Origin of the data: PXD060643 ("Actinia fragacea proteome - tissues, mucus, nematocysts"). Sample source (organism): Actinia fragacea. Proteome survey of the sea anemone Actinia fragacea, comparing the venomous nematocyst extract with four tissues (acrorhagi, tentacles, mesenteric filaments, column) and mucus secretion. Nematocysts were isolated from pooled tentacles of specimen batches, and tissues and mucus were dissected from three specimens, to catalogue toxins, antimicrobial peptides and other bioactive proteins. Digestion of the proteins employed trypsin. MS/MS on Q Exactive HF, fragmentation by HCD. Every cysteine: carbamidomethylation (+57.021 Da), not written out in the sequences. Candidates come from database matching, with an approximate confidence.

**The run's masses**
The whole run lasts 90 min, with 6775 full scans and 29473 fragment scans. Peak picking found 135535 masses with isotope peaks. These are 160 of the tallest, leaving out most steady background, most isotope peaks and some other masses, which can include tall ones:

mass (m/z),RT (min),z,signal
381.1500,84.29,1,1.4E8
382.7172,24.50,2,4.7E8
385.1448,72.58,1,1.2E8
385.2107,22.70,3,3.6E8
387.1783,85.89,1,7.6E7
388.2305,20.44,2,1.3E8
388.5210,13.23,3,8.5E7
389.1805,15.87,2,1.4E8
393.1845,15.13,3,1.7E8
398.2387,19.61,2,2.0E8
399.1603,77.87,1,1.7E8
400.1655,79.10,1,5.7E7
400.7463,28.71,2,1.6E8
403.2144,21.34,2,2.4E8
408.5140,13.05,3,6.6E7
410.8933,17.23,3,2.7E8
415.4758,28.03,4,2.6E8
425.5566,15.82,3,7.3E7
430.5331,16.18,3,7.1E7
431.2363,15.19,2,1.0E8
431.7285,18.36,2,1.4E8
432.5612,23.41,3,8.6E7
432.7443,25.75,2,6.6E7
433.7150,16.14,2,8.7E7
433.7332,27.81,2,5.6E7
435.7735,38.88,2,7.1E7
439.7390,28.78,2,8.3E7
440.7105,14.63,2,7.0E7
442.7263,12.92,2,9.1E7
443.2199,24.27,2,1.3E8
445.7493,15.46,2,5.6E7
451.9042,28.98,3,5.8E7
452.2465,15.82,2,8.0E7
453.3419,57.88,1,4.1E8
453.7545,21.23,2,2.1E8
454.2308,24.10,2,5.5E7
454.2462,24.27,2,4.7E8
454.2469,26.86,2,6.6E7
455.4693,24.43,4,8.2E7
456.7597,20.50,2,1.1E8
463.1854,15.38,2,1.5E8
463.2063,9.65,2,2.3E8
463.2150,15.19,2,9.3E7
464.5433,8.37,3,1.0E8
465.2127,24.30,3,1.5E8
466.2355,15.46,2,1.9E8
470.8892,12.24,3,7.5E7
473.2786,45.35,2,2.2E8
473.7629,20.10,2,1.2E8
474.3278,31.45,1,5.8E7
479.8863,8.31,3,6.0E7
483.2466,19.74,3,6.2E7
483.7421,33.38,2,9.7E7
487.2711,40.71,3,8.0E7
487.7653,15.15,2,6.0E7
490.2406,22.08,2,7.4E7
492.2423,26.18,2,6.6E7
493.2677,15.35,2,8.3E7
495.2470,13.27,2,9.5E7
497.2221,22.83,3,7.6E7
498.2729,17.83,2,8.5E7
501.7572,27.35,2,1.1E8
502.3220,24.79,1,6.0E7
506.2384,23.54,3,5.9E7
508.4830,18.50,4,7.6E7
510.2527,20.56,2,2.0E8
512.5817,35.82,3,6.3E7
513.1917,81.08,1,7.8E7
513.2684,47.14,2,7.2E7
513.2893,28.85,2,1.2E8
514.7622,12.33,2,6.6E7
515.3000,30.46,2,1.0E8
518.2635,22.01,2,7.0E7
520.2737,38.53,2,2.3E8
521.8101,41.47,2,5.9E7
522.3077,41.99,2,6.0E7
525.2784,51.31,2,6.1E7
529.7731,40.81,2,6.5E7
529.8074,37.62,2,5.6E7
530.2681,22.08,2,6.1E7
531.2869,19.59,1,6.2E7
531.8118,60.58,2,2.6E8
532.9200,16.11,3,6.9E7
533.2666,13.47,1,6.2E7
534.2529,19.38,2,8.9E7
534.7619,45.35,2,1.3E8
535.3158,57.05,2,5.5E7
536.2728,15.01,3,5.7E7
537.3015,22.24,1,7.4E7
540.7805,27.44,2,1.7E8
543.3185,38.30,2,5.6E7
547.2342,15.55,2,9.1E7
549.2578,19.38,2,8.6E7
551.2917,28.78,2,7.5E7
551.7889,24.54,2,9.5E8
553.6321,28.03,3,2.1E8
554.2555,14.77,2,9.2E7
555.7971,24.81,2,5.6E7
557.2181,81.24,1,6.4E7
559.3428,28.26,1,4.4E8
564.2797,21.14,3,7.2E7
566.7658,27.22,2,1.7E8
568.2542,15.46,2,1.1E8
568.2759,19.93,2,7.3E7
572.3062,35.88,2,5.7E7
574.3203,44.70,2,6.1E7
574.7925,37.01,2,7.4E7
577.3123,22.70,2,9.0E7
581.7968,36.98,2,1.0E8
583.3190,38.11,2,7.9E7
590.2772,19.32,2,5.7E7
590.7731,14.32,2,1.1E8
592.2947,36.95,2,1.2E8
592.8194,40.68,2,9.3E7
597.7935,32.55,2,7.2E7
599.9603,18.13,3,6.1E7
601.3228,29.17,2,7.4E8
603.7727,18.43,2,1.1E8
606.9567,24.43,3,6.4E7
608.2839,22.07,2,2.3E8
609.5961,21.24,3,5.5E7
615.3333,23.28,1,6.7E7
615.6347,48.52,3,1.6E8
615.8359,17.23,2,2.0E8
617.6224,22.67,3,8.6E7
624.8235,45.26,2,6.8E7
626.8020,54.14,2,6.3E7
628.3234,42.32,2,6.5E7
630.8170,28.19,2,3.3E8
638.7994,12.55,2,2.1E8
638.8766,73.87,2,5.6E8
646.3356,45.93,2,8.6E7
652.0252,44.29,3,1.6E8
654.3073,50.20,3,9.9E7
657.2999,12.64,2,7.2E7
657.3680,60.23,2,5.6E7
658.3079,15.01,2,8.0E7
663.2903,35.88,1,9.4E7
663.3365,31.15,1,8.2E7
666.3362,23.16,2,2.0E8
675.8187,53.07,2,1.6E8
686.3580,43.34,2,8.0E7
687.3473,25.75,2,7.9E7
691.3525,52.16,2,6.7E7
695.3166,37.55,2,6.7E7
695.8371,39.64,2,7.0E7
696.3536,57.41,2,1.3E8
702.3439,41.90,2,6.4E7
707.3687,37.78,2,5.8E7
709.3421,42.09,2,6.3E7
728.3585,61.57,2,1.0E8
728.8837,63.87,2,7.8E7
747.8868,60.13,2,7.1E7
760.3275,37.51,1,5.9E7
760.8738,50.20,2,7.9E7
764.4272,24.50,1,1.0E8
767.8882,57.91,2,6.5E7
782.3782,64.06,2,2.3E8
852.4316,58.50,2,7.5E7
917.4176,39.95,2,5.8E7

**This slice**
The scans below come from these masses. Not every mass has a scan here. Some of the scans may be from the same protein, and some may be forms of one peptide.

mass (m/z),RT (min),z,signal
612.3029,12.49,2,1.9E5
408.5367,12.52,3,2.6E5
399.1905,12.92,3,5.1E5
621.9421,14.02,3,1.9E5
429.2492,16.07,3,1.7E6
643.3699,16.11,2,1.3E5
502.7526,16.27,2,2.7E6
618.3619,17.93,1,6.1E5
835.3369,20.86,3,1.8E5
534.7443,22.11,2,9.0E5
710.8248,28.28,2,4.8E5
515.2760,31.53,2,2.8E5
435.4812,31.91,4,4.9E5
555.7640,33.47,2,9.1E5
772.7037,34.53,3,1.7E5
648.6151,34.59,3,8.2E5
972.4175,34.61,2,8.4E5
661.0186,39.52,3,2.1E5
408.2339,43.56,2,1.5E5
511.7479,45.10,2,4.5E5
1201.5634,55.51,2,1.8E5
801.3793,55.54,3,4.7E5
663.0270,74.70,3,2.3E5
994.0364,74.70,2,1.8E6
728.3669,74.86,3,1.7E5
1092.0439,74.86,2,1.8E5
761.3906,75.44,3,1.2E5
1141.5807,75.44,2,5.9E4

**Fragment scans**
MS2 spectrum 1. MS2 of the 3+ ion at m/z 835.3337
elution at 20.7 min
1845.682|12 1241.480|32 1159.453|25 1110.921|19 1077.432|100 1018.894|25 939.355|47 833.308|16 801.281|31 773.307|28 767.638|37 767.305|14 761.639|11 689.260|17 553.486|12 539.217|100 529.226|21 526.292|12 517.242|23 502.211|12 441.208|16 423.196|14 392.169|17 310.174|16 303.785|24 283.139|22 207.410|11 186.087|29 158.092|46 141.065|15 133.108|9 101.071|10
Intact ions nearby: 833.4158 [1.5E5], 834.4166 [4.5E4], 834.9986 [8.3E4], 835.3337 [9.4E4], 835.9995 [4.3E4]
Candidate: NAPGQGTPDEQSEDPYQCHGCR selected as M+1, probable, 90%
Marked peaks:
| m/z | ion |
|---|---|
| 101.071 | Imm-Q |
| 158.092 | a2+ |
| 186.087 | b2+ |
| 283.139 | b3+ |
| 392.169 | y3+ |
| 441.208 | internal PGQGT |
| 529.226 | y4+ |
| 539.217 | y8++ |
| 689.260 | y5+ |
| 773.307 | y20+++ |
| 833.308 | y13++ |
| 939.355 | y15++ |
| 1077.432 | y8+ |
| 1110.921 | y19++ |
| 1159.453 | y20++ |

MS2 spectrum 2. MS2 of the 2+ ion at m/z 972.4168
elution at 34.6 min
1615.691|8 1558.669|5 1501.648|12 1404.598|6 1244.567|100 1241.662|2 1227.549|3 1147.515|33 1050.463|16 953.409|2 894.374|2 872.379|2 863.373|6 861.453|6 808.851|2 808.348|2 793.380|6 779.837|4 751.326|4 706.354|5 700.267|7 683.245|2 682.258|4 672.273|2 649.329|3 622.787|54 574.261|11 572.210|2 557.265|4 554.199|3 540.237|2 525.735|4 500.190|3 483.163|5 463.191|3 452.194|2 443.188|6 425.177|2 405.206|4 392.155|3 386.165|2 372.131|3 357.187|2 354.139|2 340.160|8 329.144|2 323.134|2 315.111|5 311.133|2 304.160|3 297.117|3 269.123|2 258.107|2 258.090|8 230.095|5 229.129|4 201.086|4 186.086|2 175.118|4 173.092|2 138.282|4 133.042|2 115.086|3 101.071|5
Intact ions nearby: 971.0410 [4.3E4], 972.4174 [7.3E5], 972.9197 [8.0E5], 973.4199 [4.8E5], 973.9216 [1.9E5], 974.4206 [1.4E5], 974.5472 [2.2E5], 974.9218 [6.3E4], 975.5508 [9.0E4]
Candidate: AEQGGPCPPPCSGPFTER, likely, 75%
Marked peaks:
| m/z | ion |
|---|---|
| 101.071 | Imm-Q |
| 133.042 | Imm-C(cam) |
| 173.092 | a2+ |
| 175.118 | y1+ |
| 186.086 | internal QG |
| 201.086 | b2+ |
| 230.095 | internal PC-CO |
| 258.090 | internal PC |
| 258.107 | internal EQ |
| 304.160 | y2+ |
| 311.133 | b3-H2O+ |
| 315.111 | internal GPC |
| 329.144 | b3+ |
| 340.160 | internal QGGP |
| 372.131 | internal GGPC |
| 386.165 | b4+ |
| 405.206 | y3+ |
| 425.177 | b5-H2O+ |
| 443.188 | b5+ |
| 452.194 | internal PCPP |
| 525.735 | y9++ |
| 540.237 | b6+ |
| 574.261 | y10++ |
| 622.787 | y11++ |
| 649.329 | y5+ |
| 672.273 | a7+ |
| 682.258 | b7-H2O+ |
| 683.245 | b7-NH3+ |
| 700.267 | b7+ |
| 706.354 | y6+ |
| 751.326 | y13++ |
| 779.837 | y14++ |
| 793.380 | y7+ |
| 808.348 | y15++ |
| 808.851 | y15++ 13C |
| 863.373 | y16-H2O++ |
| 872.379 | y16++ |
| 894.374 | b9+ |
| 953.409 | y8+ |
| 1050.463 | y9+ |
| 1147.515 | y10+ |
| 1227.549 | y11-NH3+ |
| 1244.567 | y11+ |
| 1404.598 | y12+ |
| 1501.648 | y13+ |
| 1558.669 | y14+ |
| 1615.691 | y15+ |

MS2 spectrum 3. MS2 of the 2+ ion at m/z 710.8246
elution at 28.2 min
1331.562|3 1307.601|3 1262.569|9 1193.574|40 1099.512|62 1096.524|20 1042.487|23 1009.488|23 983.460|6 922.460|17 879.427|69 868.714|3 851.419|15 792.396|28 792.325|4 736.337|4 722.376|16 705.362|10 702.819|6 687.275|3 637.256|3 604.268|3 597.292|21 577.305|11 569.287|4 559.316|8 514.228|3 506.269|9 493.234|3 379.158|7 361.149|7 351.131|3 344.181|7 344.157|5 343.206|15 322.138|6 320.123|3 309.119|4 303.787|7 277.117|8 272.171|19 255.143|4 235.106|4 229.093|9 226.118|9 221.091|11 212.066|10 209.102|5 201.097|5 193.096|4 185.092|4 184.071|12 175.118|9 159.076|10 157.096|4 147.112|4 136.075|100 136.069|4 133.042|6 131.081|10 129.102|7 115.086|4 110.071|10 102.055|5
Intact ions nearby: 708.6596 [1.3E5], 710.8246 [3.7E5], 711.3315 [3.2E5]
Candidate: SAYGYSSQAYAPR, confident, 99%
Marked peaks:
| m/z | ion |
|---|---|
| 131.081 | a2+ |
| 136.075 | Imm-Y |
| 159.076 | b2+ |
| 175.118 | y1+ |
| 193.096 | internal YG-CO |
| 221.091 | internal YG |
| 235.106 | internal AY |
| 255.143 | y2-NH3+ |
| 272.171 | y2+ |
| 322.138 | b3+ |
| 343.206 | y3+ |
| 361.149 | b4-H2O+ |
| 379.158 | b4+ |
| 506.269 | y4+ |
| 577.305 | y5+ |
| 705.362 | y6+ |
| 792.396 | y7+ |
| 879.427 | y8+ |
| 1042.487 | y9+ |
| 1099.512 | y10+ |
| 1262.569 | y11+ |

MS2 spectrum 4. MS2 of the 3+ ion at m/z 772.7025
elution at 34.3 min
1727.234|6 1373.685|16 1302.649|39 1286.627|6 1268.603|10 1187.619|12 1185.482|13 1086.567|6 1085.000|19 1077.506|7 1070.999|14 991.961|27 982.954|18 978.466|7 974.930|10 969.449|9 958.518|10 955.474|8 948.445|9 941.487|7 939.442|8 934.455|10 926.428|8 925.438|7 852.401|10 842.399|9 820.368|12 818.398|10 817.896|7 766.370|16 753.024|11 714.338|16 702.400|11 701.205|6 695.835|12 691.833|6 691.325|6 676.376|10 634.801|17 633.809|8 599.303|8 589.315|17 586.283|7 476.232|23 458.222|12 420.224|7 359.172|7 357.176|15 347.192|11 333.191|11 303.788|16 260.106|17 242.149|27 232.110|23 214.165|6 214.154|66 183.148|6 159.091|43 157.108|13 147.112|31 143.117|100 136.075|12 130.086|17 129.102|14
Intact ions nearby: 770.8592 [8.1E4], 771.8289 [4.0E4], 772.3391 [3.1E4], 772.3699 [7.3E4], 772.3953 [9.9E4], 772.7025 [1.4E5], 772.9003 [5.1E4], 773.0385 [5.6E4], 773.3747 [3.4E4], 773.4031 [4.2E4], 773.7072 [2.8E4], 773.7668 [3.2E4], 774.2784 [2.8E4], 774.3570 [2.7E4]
Candidate: RPLPPDEEDRGGAPFSSSSWK selected as M+1, confident, 99%
Marked peaks:
| m/z | ion |
|---|---|
| 129.102 | y1-H2O+ |
| 130.086 | y1-NH3+ |
| 147.112 | y1+ |
| 159.091 | Imm-W |
| 333.191 | y2+ |
| 420.224 | y3+ |
| 633.809 | y12++ |
| 676.376 | b6+ |
| 691.325 | y13++ |
| 691.833 | y13++ 13C |
| 695.835 | b13++ |
| 766.370 | p-H2O+++ |
| 817.896 | b15++ |
| 818.398 | b15++ 13C |
| 820.368 | y15++ |
| 852.401 | b16-H2O++ |
| 925.438 | y8+ |
| 934.455 | b8+ |
| 939.442 | b18-H2O++ |
| 948.445 | b18++ |
| 974.930 | y18++ |
| 978.466 | y9-H2O+ |
| 982.954 | b19-H2O++ |
| 991.961 | b19++ |
| 1070.999 | y20-H2O++ |
| 1085.000 | b20++ |

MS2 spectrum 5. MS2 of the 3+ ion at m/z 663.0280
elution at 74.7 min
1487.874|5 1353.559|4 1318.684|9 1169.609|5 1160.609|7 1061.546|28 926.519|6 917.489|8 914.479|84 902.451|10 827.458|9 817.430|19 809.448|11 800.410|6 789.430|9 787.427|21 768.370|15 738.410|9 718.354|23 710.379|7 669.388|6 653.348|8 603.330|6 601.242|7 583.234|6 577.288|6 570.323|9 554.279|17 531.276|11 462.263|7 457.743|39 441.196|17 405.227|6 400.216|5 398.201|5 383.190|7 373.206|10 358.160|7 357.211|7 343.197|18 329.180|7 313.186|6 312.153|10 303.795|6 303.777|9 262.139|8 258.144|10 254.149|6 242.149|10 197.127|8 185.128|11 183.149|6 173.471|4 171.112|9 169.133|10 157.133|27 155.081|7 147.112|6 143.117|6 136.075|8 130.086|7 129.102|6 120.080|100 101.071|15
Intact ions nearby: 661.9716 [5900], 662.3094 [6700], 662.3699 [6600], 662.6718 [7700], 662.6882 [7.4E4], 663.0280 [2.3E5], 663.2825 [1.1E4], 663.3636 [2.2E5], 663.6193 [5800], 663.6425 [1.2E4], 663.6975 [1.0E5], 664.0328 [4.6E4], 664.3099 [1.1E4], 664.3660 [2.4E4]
Candidate: ALQSGLVSAVFPVDELVN(deam)K, confident, 99%
Marked peaks:
| m/z | ion |
|---|---|
| 101.071 | Imm-Q |
| 120.080 | Imm-F |
| 129.102 | y1-H2O+ |
| 130.086 | y1-NH3+ |
| 143.117 | internal GL-CO |
| 147.112 | y1+ |
| 157.133 | a2+ |
| 169.133 | internal PV-CO |
| 171.112 | internal GL |
| 185.128 | b2+ |
| 197.127 | internal PV |
| 242.149 | internal LQ |
| 258.144 | internal SGL |
| 262.139 | y2+ |
| 312.153 | internal PVD |
| 313.186 | b3+ |
| 329.180 | internal LQS |
| 343.197 | y3-H2O+ |
| 357.211 | internal SGLV |
| 358.160 | internal DEL |
| 383.190 | b4-NH3+ |
| 400.216 | b4+ |
| 441.196 | internal PVDE |
| 457.743 | y8++ |
| 531.276 | y9++ |
| 554.279 | internal PVDEL |
| 570.323 | b6+ |
| 603.330 | y5+ |
| 653.348 | internal PVDELV |
| 669.388 | b7+ |
| 718.354 | y6+ |
| 738.410 | b8-H2O+ |
| 809.448 | b9-H2O+ |
| 817.430 | y7+ |
| 827.458 | b9+ |
| 914.479 | y8+ |
| 926.519 | b10+ |
| 1061.546 | y9+ |
| 1160.609 | y10+ |
| 1318.684 | y12+ |

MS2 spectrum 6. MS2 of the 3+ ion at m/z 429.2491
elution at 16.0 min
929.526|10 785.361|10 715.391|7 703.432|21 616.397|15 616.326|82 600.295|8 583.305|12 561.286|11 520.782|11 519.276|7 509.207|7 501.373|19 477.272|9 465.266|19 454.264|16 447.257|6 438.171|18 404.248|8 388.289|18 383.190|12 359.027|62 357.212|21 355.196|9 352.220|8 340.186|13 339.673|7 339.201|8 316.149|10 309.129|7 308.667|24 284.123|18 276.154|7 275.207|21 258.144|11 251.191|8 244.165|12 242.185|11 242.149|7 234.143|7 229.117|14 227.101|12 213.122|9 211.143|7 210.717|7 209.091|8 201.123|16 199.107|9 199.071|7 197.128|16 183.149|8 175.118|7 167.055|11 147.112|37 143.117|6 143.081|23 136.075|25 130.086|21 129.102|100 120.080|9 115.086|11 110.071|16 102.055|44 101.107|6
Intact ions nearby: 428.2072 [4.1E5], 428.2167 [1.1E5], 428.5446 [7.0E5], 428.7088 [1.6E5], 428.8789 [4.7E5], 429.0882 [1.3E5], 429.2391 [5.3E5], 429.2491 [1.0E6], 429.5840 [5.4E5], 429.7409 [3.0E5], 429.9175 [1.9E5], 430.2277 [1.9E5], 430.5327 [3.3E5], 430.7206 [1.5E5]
Candidate: KVEPESDLLKK, confident, 99%
Marked peaks:
| m/z | ion |
|---|---|
| 101.107 | a1+ |
| 102.055 | Imm-E |
| 129.102 | y1-H2O+ |
| 130.086 | y1-NH3+ |
| 147.112 | y1+ |
| 211.143 | b2-NH3+ |
| 251.191 | y4++ |
| 275.207 | y2+ |
| 316.149 | internal SDL |
| 339.201 | b3-H2O+ |
| 340.186 | b3-NH3+ |
| 352.220 | y6++ |
| 357.212 | b3+ |
| 388.289 | y3+ |
| 454.264 | b4+ |
| 465.266 | y8++ |
| 501.373 | y4+ |
| 520.782 | y9-H2O++ |
| 583.305 | b5+ |
| 616.397 | y5+ |
| 703.432 | y6+ |
| 785.361 | b7+ |
| 929.526 | y8+ |
Probably co-isolated: HGNEATLDAVEK [z=3] - y2+ 276.154, b3+ 309.129, b4+ 438.171, b5+ 509.207, y5+ 561.286

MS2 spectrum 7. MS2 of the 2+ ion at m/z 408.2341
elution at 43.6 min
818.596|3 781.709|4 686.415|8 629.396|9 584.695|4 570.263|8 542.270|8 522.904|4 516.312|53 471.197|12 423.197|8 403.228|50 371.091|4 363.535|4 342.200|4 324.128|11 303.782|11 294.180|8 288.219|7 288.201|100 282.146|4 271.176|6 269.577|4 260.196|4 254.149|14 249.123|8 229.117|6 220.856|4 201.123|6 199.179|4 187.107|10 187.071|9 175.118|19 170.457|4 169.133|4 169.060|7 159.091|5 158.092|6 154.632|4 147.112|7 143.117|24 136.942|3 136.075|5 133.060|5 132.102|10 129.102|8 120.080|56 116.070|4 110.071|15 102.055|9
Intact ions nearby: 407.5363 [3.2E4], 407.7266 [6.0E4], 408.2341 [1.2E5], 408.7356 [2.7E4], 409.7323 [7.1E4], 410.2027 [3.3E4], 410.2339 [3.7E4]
Candidate: EGILDLR, confident, 99%
Marked peaks:
| m/z | ion |
|---|---|
| 102.055 | a1+ |
| 158.092 | y1-NH3+ |
| 169.060 | b2-H2O+ |
| 175.118 | y1+ |
| 187.071 | b2+ |
| 201.123 | internal LD-CO |
| 229.117 | internal LD |
| 271.176 | y2-NH3+ |
| 282.146 | b3-H2O+ |
| 288.201 | y2+ |
| 342.200 | internal ILD |
| 403.228 | y3+ |
| 516.312 | y4+ |
| 629.396 | y5+ |
| 686.415 | y6+ |

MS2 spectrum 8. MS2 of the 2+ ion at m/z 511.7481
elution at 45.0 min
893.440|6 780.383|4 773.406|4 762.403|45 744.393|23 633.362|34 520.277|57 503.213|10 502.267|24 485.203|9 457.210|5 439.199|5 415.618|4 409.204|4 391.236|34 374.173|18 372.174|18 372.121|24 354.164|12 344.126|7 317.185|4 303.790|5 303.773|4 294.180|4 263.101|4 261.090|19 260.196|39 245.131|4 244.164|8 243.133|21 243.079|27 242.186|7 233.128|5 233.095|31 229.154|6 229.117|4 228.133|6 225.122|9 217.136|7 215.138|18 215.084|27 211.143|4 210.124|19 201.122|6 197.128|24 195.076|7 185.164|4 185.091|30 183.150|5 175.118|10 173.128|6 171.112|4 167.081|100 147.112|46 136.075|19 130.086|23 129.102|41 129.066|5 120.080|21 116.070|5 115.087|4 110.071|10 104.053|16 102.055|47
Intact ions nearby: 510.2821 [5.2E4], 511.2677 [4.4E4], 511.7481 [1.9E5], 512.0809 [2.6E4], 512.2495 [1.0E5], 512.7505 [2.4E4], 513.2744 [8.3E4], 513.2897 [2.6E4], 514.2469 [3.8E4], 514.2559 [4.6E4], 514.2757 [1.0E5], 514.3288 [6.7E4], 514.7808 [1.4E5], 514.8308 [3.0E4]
Candidate: EMEIEMLK, confident, 99%
Marked peaks:
| m/z | ion |
|---|---|
| 102.055 | a1+ |
| 104.053 | Imm-M |
| 129.102 | y1-H2O+ |
| 130.086 | y1-NH3+ |
| 147.112 | y1+ |
| 215.138 | internal EI-CO |
| 217.136 | internal ML-CO |
| 225.122 | internal EI-H2O |
| 233.095 | a2+ |
| 242.186 | y2-H2O+ |
| 243.079 | b2-H2O+ |
| 243.133 | internal EI |
| 245.131 | internal ML |
| 260.196 | y2+ |
| 261.090 | b2+ |
| 317.185 | y5++ |
| 354.164 | internal EIE-H2O |
| 372.121 | b3-H2O+ |
| 372.174 | internal EIE |
| 374.173 | internal MEI |
| 391.236 | y3+ |
| 485.203 | b4-H2O+ |
| 502.267 | y4-H2O+ |
| 503.213 | b4+ |
| 520.277 | y4+ |
| 633.362 | y5+ |
| 744.393 | y6-H2O+ |
| 762.403 | y6+ |
| 893.440 | y7+ |

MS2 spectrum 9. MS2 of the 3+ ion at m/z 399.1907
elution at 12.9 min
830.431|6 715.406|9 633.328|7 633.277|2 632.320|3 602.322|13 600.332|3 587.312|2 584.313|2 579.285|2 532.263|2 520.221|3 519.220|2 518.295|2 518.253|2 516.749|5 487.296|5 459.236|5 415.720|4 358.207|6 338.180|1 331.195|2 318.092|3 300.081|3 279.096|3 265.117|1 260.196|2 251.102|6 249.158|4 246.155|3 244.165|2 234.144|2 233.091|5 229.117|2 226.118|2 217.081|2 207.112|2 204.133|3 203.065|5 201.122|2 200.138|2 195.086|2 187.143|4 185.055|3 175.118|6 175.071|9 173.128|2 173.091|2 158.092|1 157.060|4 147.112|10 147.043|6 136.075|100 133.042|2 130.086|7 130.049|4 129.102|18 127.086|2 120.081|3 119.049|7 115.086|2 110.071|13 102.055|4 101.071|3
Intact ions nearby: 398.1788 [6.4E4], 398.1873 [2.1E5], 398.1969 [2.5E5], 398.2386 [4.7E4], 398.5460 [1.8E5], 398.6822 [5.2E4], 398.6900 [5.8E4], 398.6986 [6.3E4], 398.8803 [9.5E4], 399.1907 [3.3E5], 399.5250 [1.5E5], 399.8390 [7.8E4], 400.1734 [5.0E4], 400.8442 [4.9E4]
Candidate: YDSDIDRPSK, confident, 99%
Marked peaks:
| m/z | ion |
|---|---|
| 129.102 | y1-H2O+ |
| 130.086 | y1-NH3+ |
| 136.075 | Imm-Y |
| 147.112 | y1+ |
| 175.071 | internal DS-CO |
| 185.055 | internal DS-H2O |
| 201.122 | internal DI-CO |
| 203.065 | internal DS |
| 229.117 | internal DI |
| 234.144 | y2+ |
| 251.102 | a2+ |
| 279.096 | b2+ |
| 300.081 | internal DSD-H2O |
| 318.092 | internal DSD |
| 331.195 | y3+ |
| 358.207 | y6++ |
| 415.720 | y7++ |
| 459.236 | y8++ |
| 487.296 | y4+ |
| 516.749 | y9++ |
| 584.313 | y5-H2O+ |
| 602.322 | y5+ |
| 715.406 | y6+ |
| 830.431 | y7+ |

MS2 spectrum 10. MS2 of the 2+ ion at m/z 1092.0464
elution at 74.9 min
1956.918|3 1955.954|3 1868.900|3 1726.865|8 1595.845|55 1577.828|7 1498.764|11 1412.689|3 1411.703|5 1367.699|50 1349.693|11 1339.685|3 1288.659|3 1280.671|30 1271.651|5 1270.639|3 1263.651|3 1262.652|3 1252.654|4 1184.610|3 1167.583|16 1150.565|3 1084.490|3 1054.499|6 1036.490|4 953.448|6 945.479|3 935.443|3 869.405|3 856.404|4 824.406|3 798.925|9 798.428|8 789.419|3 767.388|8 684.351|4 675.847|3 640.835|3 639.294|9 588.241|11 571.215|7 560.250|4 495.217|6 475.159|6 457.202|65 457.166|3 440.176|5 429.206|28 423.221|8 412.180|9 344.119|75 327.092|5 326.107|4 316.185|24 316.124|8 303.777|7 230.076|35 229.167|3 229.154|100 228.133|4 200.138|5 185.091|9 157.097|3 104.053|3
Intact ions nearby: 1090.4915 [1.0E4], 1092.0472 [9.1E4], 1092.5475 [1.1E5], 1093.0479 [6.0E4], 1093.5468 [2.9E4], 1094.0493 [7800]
Candidate: DNNIMPPLDTDKGETLLSPL, probable, 90%
Marked peaks:
| m/z | ion |
|---|---|
| 104.053 | Imm-M |
| 157.097 | internal SP-CO |
| 185.091 | internal SP |
| 200.138 | internal NI-CO |
| 228.133 | internal NI |
| 229.154 | y2+ |
| 230.076 | b2+ |
| 316.124 | a3+ |
| 316.185 | y3+ |
| 326.107 | b3-H2O+ |
| 327.092 | b3-NH3+ |
| 344.119 | b3+ |
| 423.221 | internal PPLD |
| 429.206 | a4+ |
| 440.176 | b4-NH3+ |
| 457.202 | b4+ |
| 560.250 | a5+ |
| 571.215 | b5-NH3+ |
| 588.241 | b5+ |
| 639.294 | internal PPLDTD |
| 789.419 | y15-H2O++ |
| 798.428 | y15++ |
| 798.925 | y15++ 13C |
| 869.405 | b16-NH3++ |
| 1270.639 | y12-H2O+ |
| 1288.659 | y12+ |
| 1577.828 | y15-H2O+ |
| 1595.845 | y15+ |

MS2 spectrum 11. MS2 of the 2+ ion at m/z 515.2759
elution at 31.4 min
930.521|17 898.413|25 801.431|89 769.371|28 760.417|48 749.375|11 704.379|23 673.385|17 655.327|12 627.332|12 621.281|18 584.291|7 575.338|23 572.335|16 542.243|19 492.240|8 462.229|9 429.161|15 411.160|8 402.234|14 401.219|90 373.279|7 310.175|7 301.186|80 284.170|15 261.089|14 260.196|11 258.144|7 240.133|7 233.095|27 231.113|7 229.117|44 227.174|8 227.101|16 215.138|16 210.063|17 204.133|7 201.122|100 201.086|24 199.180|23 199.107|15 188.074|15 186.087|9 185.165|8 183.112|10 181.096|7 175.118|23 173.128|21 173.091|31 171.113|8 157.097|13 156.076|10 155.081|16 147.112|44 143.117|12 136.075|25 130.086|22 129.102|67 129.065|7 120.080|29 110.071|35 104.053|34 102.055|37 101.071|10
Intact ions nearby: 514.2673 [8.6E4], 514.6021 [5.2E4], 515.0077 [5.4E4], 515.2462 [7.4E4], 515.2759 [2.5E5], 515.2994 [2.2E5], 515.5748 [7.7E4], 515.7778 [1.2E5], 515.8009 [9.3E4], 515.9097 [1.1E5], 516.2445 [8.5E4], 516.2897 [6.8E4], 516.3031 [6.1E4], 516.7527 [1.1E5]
Candidate: VEPESDLLK, confident, 99%
Marked peaks:
| m/z | ion |
|---|---|
| 102.055 | Imm-E |
| 129.102 | y1-H2O+ |
| 130.086 | y1-NH3+ |
| 147.112 | y1+ |
| 201.122 | a2+ |
| 229.117 | b2+ |
| 260.196 | y2+ |
| 373.279 | y3+ |
| 401.219 | y7++ |
| 429.161 | internal PESD |
| 542.243 | b5+ |
| 575.338 | y5+ |
| 655.327 | internal PESDLL |
| 704.379 | y6+ |
| 801.431 | y7+ |

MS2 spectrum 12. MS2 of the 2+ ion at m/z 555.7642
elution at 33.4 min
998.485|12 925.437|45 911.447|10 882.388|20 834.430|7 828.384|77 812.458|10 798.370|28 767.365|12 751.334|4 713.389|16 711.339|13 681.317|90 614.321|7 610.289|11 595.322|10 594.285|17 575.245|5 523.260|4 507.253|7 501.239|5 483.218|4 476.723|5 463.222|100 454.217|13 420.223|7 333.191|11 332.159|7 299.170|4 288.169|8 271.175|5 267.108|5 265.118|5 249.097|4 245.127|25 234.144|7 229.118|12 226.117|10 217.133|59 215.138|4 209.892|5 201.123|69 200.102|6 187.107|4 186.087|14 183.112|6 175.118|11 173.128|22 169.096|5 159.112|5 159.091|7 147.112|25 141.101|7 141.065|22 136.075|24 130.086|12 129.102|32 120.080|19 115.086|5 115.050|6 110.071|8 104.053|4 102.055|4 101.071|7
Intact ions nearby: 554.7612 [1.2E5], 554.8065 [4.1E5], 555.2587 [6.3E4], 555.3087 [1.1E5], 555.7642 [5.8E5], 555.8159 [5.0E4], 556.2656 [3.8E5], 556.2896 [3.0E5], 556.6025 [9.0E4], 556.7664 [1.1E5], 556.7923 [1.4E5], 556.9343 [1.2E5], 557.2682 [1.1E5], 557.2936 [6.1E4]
Candidate: GGAPFSSSSWK, confident, 99%
Marked peaks:
| m/z | ion |
|---|---|
| 115.050 | b2+ |
| 120.080 | Imm-F |
| 129.102 | y1-H2O+ |
| 130.086 | y1-NH3+ |
| 141.101 | internal AP-CO |
| 147.112 | y1+ |
| 159.091 | Imm-W |
| 169.096 | internal AP |
| 186.087 | b3+ |
| 217.133 | internal PF-CO |
| 226.117 | internal GAP |
| 245.127 | internal PF |
| 332.159 | y6-H2O++ |
| 333.191 | y2+ |
| 420.223 | y3+ |
| 454.217 | y8-H2O++ |
| 463.222 | y8++ |
| 507.253 | y4+ |
| 594.285 | y5+ |
| 681.317 | y6+ |
| 828.384 | y7+ |
| 925.437 | y8+ |

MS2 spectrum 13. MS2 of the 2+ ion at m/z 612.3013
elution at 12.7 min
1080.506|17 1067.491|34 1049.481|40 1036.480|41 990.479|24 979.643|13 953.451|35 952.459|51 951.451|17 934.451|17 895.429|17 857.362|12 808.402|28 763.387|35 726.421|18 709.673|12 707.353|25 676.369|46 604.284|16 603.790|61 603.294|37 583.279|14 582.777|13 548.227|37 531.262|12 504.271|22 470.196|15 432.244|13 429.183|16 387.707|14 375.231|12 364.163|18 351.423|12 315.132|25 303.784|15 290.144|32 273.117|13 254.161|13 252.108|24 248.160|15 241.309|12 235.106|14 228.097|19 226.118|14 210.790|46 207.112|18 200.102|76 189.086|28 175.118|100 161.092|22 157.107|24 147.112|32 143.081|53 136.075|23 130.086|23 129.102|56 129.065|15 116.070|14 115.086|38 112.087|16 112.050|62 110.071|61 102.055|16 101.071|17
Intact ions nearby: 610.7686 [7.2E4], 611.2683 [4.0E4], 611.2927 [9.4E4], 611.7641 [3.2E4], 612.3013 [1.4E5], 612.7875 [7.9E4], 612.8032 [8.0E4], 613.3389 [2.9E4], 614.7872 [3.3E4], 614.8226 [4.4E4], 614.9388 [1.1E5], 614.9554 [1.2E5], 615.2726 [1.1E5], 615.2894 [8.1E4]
Candidate: RPLPPDEEDR, confident, 99%
Marked peaks:
| m/z | ion |
|---|---|
| 102.055 | Imm-E |
| 112.087 | Imm-R-NH3 |
| 157.107 | y1-H2O+ |
| 175.118 | y1+ |
| 254.161 | b2+ |
| 273.117 | y2-NH3+ |
| 290.144 | y2+ |
| 429.183 | y7++ |
| 548.227 | y4+ |
| 603.294 | p-H2O++ |
| 603.790 | p-NH3++ |
| 676.369 | b6+ |
| 857.362 | y7+ |
| 934.451 | b8+ |
| 1049.481 | b9+ |
| 1067.491 | y9+ |

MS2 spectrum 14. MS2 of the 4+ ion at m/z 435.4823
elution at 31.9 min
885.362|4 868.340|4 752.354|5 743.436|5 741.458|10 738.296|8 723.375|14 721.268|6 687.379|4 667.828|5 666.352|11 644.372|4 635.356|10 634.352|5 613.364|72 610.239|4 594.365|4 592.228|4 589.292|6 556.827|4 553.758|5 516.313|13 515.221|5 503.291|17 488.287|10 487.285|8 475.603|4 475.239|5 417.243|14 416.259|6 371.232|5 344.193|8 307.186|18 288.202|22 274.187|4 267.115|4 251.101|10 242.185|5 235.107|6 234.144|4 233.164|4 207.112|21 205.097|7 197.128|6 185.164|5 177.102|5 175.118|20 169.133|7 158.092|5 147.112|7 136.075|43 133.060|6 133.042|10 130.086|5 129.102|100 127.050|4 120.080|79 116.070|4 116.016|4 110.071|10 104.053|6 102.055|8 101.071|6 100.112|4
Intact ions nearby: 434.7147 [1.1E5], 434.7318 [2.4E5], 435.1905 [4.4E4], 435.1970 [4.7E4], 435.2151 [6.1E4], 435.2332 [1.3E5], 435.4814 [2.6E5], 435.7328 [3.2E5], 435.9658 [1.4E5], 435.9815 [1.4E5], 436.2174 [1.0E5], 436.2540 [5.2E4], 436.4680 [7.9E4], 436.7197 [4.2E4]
Candidate: CGPHGTQFLKPVELR, confident, 99%
Marked peaks:
| m/z | ion |
|---|---|
| 101.071 | Imm-Q |
| 102.055 | Imm-E |
| 110.071 | Imm-H |
| 120.080 | Imm-F |
| 133.042 | a1+ |
| 158.092 | y1-NH3+ |
| 169.133 | internal PV-CO |
| 175.118 | y1+ |
| 197.128 | internal PV |
| 242.185 | internal LK |
| 288.202 | y2+ |
| 307.186 | y5++ |
| 371.232 | y6++ |
| 417.243 | y3+ |
| 475.603 | y12+++ |
| 516.313 | y4+ |
| 556.827 | y9-NH3++ |
| 592.228 | b6-H2O+ |
| 610.239 | b6+ |
| 613.364 | y5+ |
| 644.372 | y11++ |
| 721.268 | b7-NH3+ |
| 738.296 | b7+ |
| 741.458 | y6+ |
| 868.340 | b8-NH3+ |
| 885.362 | b8+ |

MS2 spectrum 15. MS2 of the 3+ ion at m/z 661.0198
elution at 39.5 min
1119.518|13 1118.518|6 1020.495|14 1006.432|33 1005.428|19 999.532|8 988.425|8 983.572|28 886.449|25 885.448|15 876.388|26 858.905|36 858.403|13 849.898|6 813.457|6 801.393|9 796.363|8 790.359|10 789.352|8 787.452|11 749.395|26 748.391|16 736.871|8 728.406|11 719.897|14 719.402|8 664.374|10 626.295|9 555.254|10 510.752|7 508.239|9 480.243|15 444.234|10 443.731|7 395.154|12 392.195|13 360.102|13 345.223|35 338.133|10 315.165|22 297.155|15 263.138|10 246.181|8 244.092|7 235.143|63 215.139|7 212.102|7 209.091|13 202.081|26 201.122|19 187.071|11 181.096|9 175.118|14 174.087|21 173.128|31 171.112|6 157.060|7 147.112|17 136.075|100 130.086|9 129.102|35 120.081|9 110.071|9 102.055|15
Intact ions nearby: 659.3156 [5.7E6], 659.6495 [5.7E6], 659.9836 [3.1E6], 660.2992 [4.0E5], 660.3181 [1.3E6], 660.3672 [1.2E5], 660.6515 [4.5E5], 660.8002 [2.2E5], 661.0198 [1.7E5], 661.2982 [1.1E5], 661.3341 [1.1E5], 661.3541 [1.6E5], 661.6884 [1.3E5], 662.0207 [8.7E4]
Candidate: EPEGIQSEKPVIEQ(deam)AVVK, probable, 85%
Marked peaks:
| m/z | ion |
|---|---|
| 102.055 | a1+ |
| 129.102 | y1-H2O+ |
| 130.086 | y1-NH3+ |
| 147.112 | y1+ |
| 173.128 | y3++ |
| 209.091 | b2-H2O+ |
| 246.181 | y2+ |
| 338.133 | b3-H2O+ |
| 395.154 | b4-H2O+ |
| 508.239 | b5-H2O+ |
| 664.374 | y12++ |
| 719.402 | y13-H2O++ |
| 719.897 | y13-NH3++ |
| 728.406 | y13++ |
| 787.452 | y7+ |
| 813.457 | y15++ |
| 983.572 | y9+ |

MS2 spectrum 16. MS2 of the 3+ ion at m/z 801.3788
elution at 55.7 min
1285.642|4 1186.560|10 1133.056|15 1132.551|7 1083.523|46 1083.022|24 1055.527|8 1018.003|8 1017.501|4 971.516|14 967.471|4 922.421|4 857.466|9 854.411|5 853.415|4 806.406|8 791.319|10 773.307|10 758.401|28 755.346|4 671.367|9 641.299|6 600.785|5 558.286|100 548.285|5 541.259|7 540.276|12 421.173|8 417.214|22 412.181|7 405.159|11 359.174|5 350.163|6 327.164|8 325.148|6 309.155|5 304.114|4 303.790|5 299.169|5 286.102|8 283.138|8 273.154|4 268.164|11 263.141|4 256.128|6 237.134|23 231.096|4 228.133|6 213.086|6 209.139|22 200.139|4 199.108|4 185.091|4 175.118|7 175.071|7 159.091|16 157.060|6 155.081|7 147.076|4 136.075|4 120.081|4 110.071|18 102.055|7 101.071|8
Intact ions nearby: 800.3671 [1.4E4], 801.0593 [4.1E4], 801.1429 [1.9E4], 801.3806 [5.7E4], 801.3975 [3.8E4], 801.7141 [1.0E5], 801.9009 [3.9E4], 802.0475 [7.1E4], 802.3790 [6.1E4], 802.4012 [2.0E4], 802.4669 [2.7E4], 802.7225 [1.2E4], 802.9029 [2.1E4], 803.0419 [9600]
Candidate: SSETPTGMPTQWQNVSIPGQEK, probable, 90%
Marked peaks:
| m/z | ion |
|---|---|
| 101.071 | Imm-Q |
| 102.055 | Imm-E |
| 147.076 | a2+ |
| 155.081 | internal PG |
| 157.060 | b2-H2O+ |
| 159.091 | Imm-W |
| 175.071 | b2+ |
| 199.108 | internal TP |
| 213.086 | internal ET-H2O |
| 231.096 | internal ET |
| 256.128 | internal PTG |
| 268.164 | internal IPG |
| 283.138 | internal PGQ |
| 286.102 | b3-H2O+ |
| 304.114 | b3+ |
| 309.155 | internal PTQ-H2O |
| 327.164 | internal PTQ |
| 405.159 | b4+ |
| 412.181 | internal PGQE |
| 540.276 | y5-H2O+ |
| 541.259 | y5-NH3+ |
| 558.286 | y5+ |
| 641.299 | internal PTQWQ |
| 671.367 | y6+ |
| 755.346 | internal PTQWQN |
| 758.401 | y7+ |
| 773.307 | b8-H2O+ |
| 791.319 | b8+ |
| 806.406 | y14++ |
| 857.466 | y8+ |
| 971.516 | y9+ |
| 1285.642 | y11+ |

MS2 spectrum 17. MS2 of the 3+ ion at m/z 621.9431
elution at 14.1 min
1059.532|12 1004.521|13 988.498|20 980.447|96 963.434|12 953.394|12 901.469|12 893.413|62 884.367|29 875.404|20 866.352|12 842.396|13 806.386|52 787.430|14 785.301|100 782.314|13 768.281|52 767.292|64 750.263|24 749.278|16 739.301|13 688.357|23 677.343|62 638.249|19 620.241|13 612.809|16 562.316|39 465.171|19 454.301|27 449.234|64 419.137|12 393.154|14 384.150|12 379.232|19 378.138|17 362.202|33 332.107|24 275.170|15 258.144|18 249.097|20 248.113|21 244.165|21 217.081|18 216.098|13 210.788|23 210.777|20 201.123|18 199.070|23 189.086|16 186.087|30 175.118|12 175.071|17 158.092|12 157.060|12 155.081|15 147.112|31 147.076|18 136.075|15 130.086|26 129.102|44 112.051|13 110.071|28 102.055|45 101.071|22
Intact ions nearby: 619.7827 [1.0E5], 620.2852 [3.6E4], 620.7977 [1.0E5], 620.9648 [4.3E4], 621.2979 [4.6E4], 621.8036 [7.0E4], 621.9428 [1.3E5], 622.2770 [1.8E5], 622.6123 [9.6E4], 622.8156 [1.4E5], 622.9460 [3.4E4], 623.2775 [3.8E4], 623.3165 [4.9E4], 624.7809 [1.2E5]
Candidate: QHESSSEVSSEDISSQK, confident, 99%
Marked peaks:
| m/z | ion |
|---|---|
| 101.071 | a1+ |
| 102.055 | Imm-E |
| 110.071 | Imm-H |
| 129.102 | y1-H2O+ |
| 130.086 | y1-NH3+ |
| 147.076 | internal SS-CO |
| 147.112 | y1+ |
| 157.060 | internal SS-H2O |
| 175.071 | internal SS |
| 189.086 | internal ES-CO |
| 199.070 | internal ES-H2O |
| 201.123 | internal IS |
| 216.098 | internal SQ |
| 217.081 | internal ES |
| 248.113 | b2-H2O+ |
| 249.097 | b2-NH3+ |
| 258.144 | y2-NH3+ |
| 275.170 | y2+ |
| 332.107 | internal SED |
| 362.202 | y3+ |
| 378.138 | b3-NH3+ |
| 384.150 | b7-H2O++ |
| 393.154 | b7++ |
| 419.137 | internal SSED |
| 449.234 | y4+ |
| 465.171 | b4-NH3+ |
| 562.316 | y5+ |
| 638.249 | b6-H2O+ |
| 677.343 | y6+ |
| 767.292 | b7-H2O+ |
| 768.281 | b7-NH3+ |
| 785.301 | b7+ |
| 806.386 | y7+ |
| 866.352 | b8-H2O+ |
| 875.404 | y8-H2O+ |
| 884.367 | b8+ |
| 893.413 | y8+ |
| 953.394 | b9-H2O+ |
| 980.447 | y9+ |

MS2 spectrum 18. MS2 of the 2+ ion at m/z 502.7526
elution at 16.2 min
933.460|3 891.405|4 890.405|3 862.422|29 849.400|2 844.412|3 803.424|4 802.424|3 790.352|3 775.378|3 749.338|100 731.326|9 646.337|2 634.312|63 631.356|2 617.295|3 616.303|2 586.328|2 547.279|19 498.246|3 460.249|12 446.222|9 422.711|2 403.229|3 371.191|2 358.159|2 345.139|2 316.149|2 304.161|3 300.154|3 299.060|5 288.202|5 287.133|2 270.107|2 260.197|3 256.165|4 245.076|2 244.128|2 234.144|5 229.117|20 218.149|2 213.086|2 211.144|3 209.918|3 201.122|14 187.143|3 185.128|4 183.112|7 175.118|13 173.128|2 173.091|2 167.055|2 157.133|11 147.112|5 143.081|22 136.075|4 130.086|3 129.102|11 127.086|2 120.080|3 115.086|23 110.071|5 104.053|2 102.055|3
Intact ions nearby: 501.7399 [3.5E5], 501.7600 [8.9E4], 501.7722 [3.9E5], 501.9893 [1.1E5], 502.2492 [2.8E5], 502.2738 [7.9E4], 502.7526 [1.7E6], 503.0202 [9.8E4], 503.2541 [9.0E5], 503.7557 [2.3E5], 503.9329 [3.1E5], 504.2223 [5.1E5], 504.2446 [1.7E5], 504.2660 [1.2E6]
Candidate: AAIDSSGVER, confident, 99%
Marked peaks:
| m/z | ion |
|---|---|
| 102.055 | Imm-E |
| 115.086 | a2+ |
| 143.081 | b2+ |
| 157.133 | internal AI-CO |
| 175.118 | y1+ |
| 185.128 | internal AI |
| 201.122 | internal ID-CO |
| 229.117 | internal ID |
| 244.128 | internal SGV |
| 256.165 | b3+ |
| 287.133 | y2-NH3+ |
| 300.154 | internal AID |
| 304.161 | y2+ |
| 316.149 | internal IDS |
| 371.191 | b4+ |
| 403.229 | y3+ |
| 422.711 | y8-H2O++ |
| 460.249 | y4+ |
| 547.279 | y5+ |
| 616.303 | y6-H2O+ |
| 634.312 | y6+ |
| 731.326 | y7-H2O+ |
| 749.338 | y7+ |
| 844.412 | y8-H2O+ |
| 862.422 | y8+ |
| 933.460 | y9+ |

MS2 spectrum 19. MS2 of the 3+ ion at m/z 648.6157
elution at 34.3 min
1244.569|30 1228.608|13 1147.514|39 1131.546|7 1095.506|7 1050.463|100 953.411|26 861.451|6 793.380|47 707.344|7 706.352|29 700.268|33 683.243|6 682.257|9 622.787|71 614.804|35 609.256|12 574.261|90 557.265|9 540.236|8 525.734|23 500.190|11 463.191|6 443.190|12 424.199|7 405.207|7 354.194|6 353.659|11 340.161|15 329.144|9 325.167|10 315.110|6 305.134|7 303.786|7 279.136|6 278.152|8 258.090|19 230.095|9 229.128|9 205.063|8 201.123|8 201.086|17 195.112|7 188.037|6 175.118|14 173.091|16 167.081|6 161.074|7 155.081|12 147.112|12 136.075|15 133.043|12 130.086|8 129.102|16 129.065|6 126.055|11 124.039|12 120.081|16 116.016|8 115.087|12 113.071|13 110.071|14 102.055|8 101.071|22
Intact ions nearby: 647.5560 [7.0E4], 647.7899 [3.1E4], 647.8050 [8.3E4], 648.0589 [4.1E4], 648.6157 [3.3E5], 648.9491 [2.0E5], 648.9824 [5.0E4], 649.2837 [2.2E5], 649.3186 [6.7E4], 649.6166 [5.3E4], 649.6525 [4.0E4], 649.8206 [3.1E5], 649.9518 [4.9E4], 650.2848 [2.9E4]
Candidate: AEQGGPCPPPCSGPFTER, likely, 75%
Marked peaks:
| m/z | ion |
|---|---|
| 101.071 | Imm-Q |
| 102.055 | Imm-E |
| 120.081 | Imm-F |
| 133.043 | Imm-C(cam) |
| 155.081 | internal GP |
| 173.091 | a2+ |
| 175.118 | y1+ |
| 195.112 | internal PP |
| 201.086 | b2+ |
| 230.095 | internal PC-CO |
| 258.090 | internal PC |
| 315.110 | internal GPC |
| 325.167 | y5++ |
| 329.144 | b3+ |
| 340.161 | internal QGGP |
| 405.207 | y3+ |
| 443.190 | b5+ |
| 525.734 | y9++ |
| 540.236 | b6+ |
| 574.261 | y10++ |
| 622.787 | y11++ |
| 682.257 | b7-H2O+ |
| 683.243 | b7-NH3+ |
| 700.268 | b7+ |
| 706.352 | y6+ |
| 793.380 | y7+ |
| 953.411 | y8+ |
| 1050.463 | y9+ |
| 1147.514 | y10+ |
| 1244.569 | y11+ |

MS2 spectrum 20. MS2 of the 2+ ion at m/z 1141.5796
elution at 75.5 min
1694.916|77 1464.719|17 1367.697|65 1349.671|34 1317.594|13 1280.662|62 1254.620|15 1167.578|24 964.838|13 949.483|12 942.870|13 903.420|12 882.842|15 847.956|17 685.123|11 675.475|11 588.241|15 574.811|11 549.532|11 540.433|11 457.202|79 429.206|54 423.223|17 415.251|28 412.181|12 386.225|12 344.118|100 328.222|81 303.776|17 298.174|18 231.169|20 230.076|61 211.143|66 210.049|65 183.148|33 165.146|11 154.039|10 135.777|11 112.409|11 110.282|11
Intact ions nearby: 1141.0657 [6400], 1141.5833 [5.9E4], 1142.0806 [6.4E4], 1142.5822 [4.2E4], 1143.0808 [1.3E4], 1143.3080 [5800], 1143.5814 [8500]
Against scan 10, this peptide measures about 99.07 Da heavier. Shared peaks include that scan's b2+, b3+, b4+ and b5+. Moved by the same mass, divided by the ion's charge: scan 10's y2+ to 328.222 (y3+ here), y3+ to 415.251 (y4+ here), y15+ to 1694.916 (y16+ here), y15++ to 847.956 (y16++ here).
Candidate: DNNIMPPLDTDKGETLLSPLV, probable, 90%
Marked peaks:
| m/z | ion |
|---|---|
| 183.148 | internal PL-CO |
| 211.143 | internal PL |
| 230.076 | b2+ |
| 231.169 | y2+ |
| 298.174 | internal LSP |
| 328.222 | y3+ |
| 344.118 | b3+ |
| 415.251 | y4+ |
| 423.223 | internal PPLD |
| 429.206 | a4+ |
| 457.202 | b4+ |
| 588.241 | b5+ |
| 847.956 | y16++ |
| 1694.916 | y16+ |

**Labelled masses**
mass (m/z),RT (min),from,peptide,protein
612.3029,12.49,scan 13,RPLPPDEEDR,Tight junction protein ZO-1-like isoform X1 (A0A6P8J083)
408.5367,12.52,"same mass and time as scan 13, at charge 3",RPLPPDEEDR,Tight junction protein ZO-1-like isoform X1 (A0A6P8J083)
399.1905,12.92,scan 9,YDSDIDRPSK,Tight junction protein ZO-1-like isoform X1 (A0A6P8J083)
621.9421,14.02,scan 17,QHESSSEVSSEDISSQK,Optineurin-like isoform X1 (A0A6P8IH05)
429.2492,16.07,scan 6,KVEPESDLLKK,Tight junction protein ZO-1-like isoform X1 (A0A6P8J083)
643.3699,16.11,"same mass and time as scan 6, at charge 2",KVEPESDLLKK,Tight junction protein ZO-1-like isoform X1 (A0A6P8J083)
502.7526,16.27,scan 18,AAIDSSGVER,Proteasome subunit beta (A0A6P8I584)
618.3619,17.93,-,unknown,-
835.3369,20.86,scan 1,NAPGQGTPDEQSEDPYQCHGCR selected as M+1,Optineurin-like isoform X1 (A0A6P8IH05)
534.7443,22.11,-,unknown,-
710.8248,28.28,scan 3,SAYGYSSQAYAPR,Tight junction protein ZO-1-like isoform X1 (A0A6P8J083)
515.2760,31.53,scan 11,VEPESDLLK,Tight junction protein ZO-1-like isoform X1 (A0A6P8J083)
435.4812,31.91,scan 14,CGPHGTQFLKPVELR,Tight junction protein ZO-1-like isoform X1 (A0A6P8J083)
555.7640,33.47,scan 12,GGAPFSSSSWK,Tight junction protein ZO-1-like isoform X1 (A0A6P8J083)
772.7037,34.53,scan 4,RPLPPDEEDRGGAPFSSSSWK selected as M+1,Tight junction protein ZO-1-like isoform X1 (A0A6P8J083)
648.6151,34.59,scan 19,AEQGGPCPPPCSGPFTER (uncertain),-
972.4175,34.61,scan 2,AEQGGPCPPPCSGPFTER (uncertain),-
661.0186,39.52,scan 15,EPEGIQSEKPVIEQ(deam)AVVK,Tight junction protein ZO-1-like isoform X1 (A0A6P8J083)
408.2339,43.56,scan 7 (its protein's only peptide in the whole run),EGILDLR,Arylsulfatase B-like (A0A6P8HWM8) (rests on one peptide)
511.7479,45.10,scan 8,EMEIEMLK,Optineurin-like isoform X1 (A0A6P8IH05)
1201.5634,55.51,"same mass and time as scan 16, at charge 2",SSETPTGMPTQWQNVSIPGQEK,Tight junction protein ZO-1-like isoform X1 (A0A6P8J083)
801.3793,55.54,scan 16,SSETPTGMPTQWQNVSIPGQEK,Tight junction protein ZO-1-like isoform X1 (A0A6P8J083)
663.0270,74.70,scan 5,ALQSGLVSAVFPVDELVN(deam)K,"Enoyl-CoA hydratase, mitochondrial (A0A6P8IBE5)"
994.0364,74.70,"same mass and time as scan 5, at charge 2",ALQSGLVSAVFPVDELVN(deam)K,"Enoyl-CoA hydratase, mitochondrial (A0A6P8IBE5)"
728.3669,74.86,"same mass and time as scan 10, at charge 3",DNNIMPPLDTDKGETLLSPL,Tight junction protein ZO-1-like isoform X1 (A0A6P8J083)
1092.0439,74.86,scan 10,DNNIMPPLDTDKGETLLSPL,Tight junction protein ZO-1-like isoform X1 (A0A6P8J083)
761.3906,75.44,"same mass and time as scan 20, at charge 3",DNNIMPPLDTDKGETLLSPLV,Tight junction protein ZO-1-like isoform X1 (A0A6P8J083)
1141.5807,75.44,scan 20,DNNIMPPLDTDKGETLLSPLV,Tight junction protein ZO-1-like isoform X1 (A0A6P8J083)

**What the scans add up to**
- Scans 1, 8 and 17: 3 peptides of Optineurin-like isoform X1 (LOC116301237, A0A6P8IH05, Actinia tenebrosa). These scans cover residues 221-237, 364-371 and 791-812 of its 873 residues.
- Scans 3, 4, 6, 9, 10, 11, 12, 13, 14, 15, 16 and 20: 12 peptides of Tight junction protein ZO-1-like isoform X1 (LOC116307187, A0A6P8J083, Actinia tenebrosa). These scans cover residues 511-528, 553-573, 1188-1197, 1281-1291, 1461-1473, 1596-1616, 1618-1632 and 1650-1671 of its 1685 residues.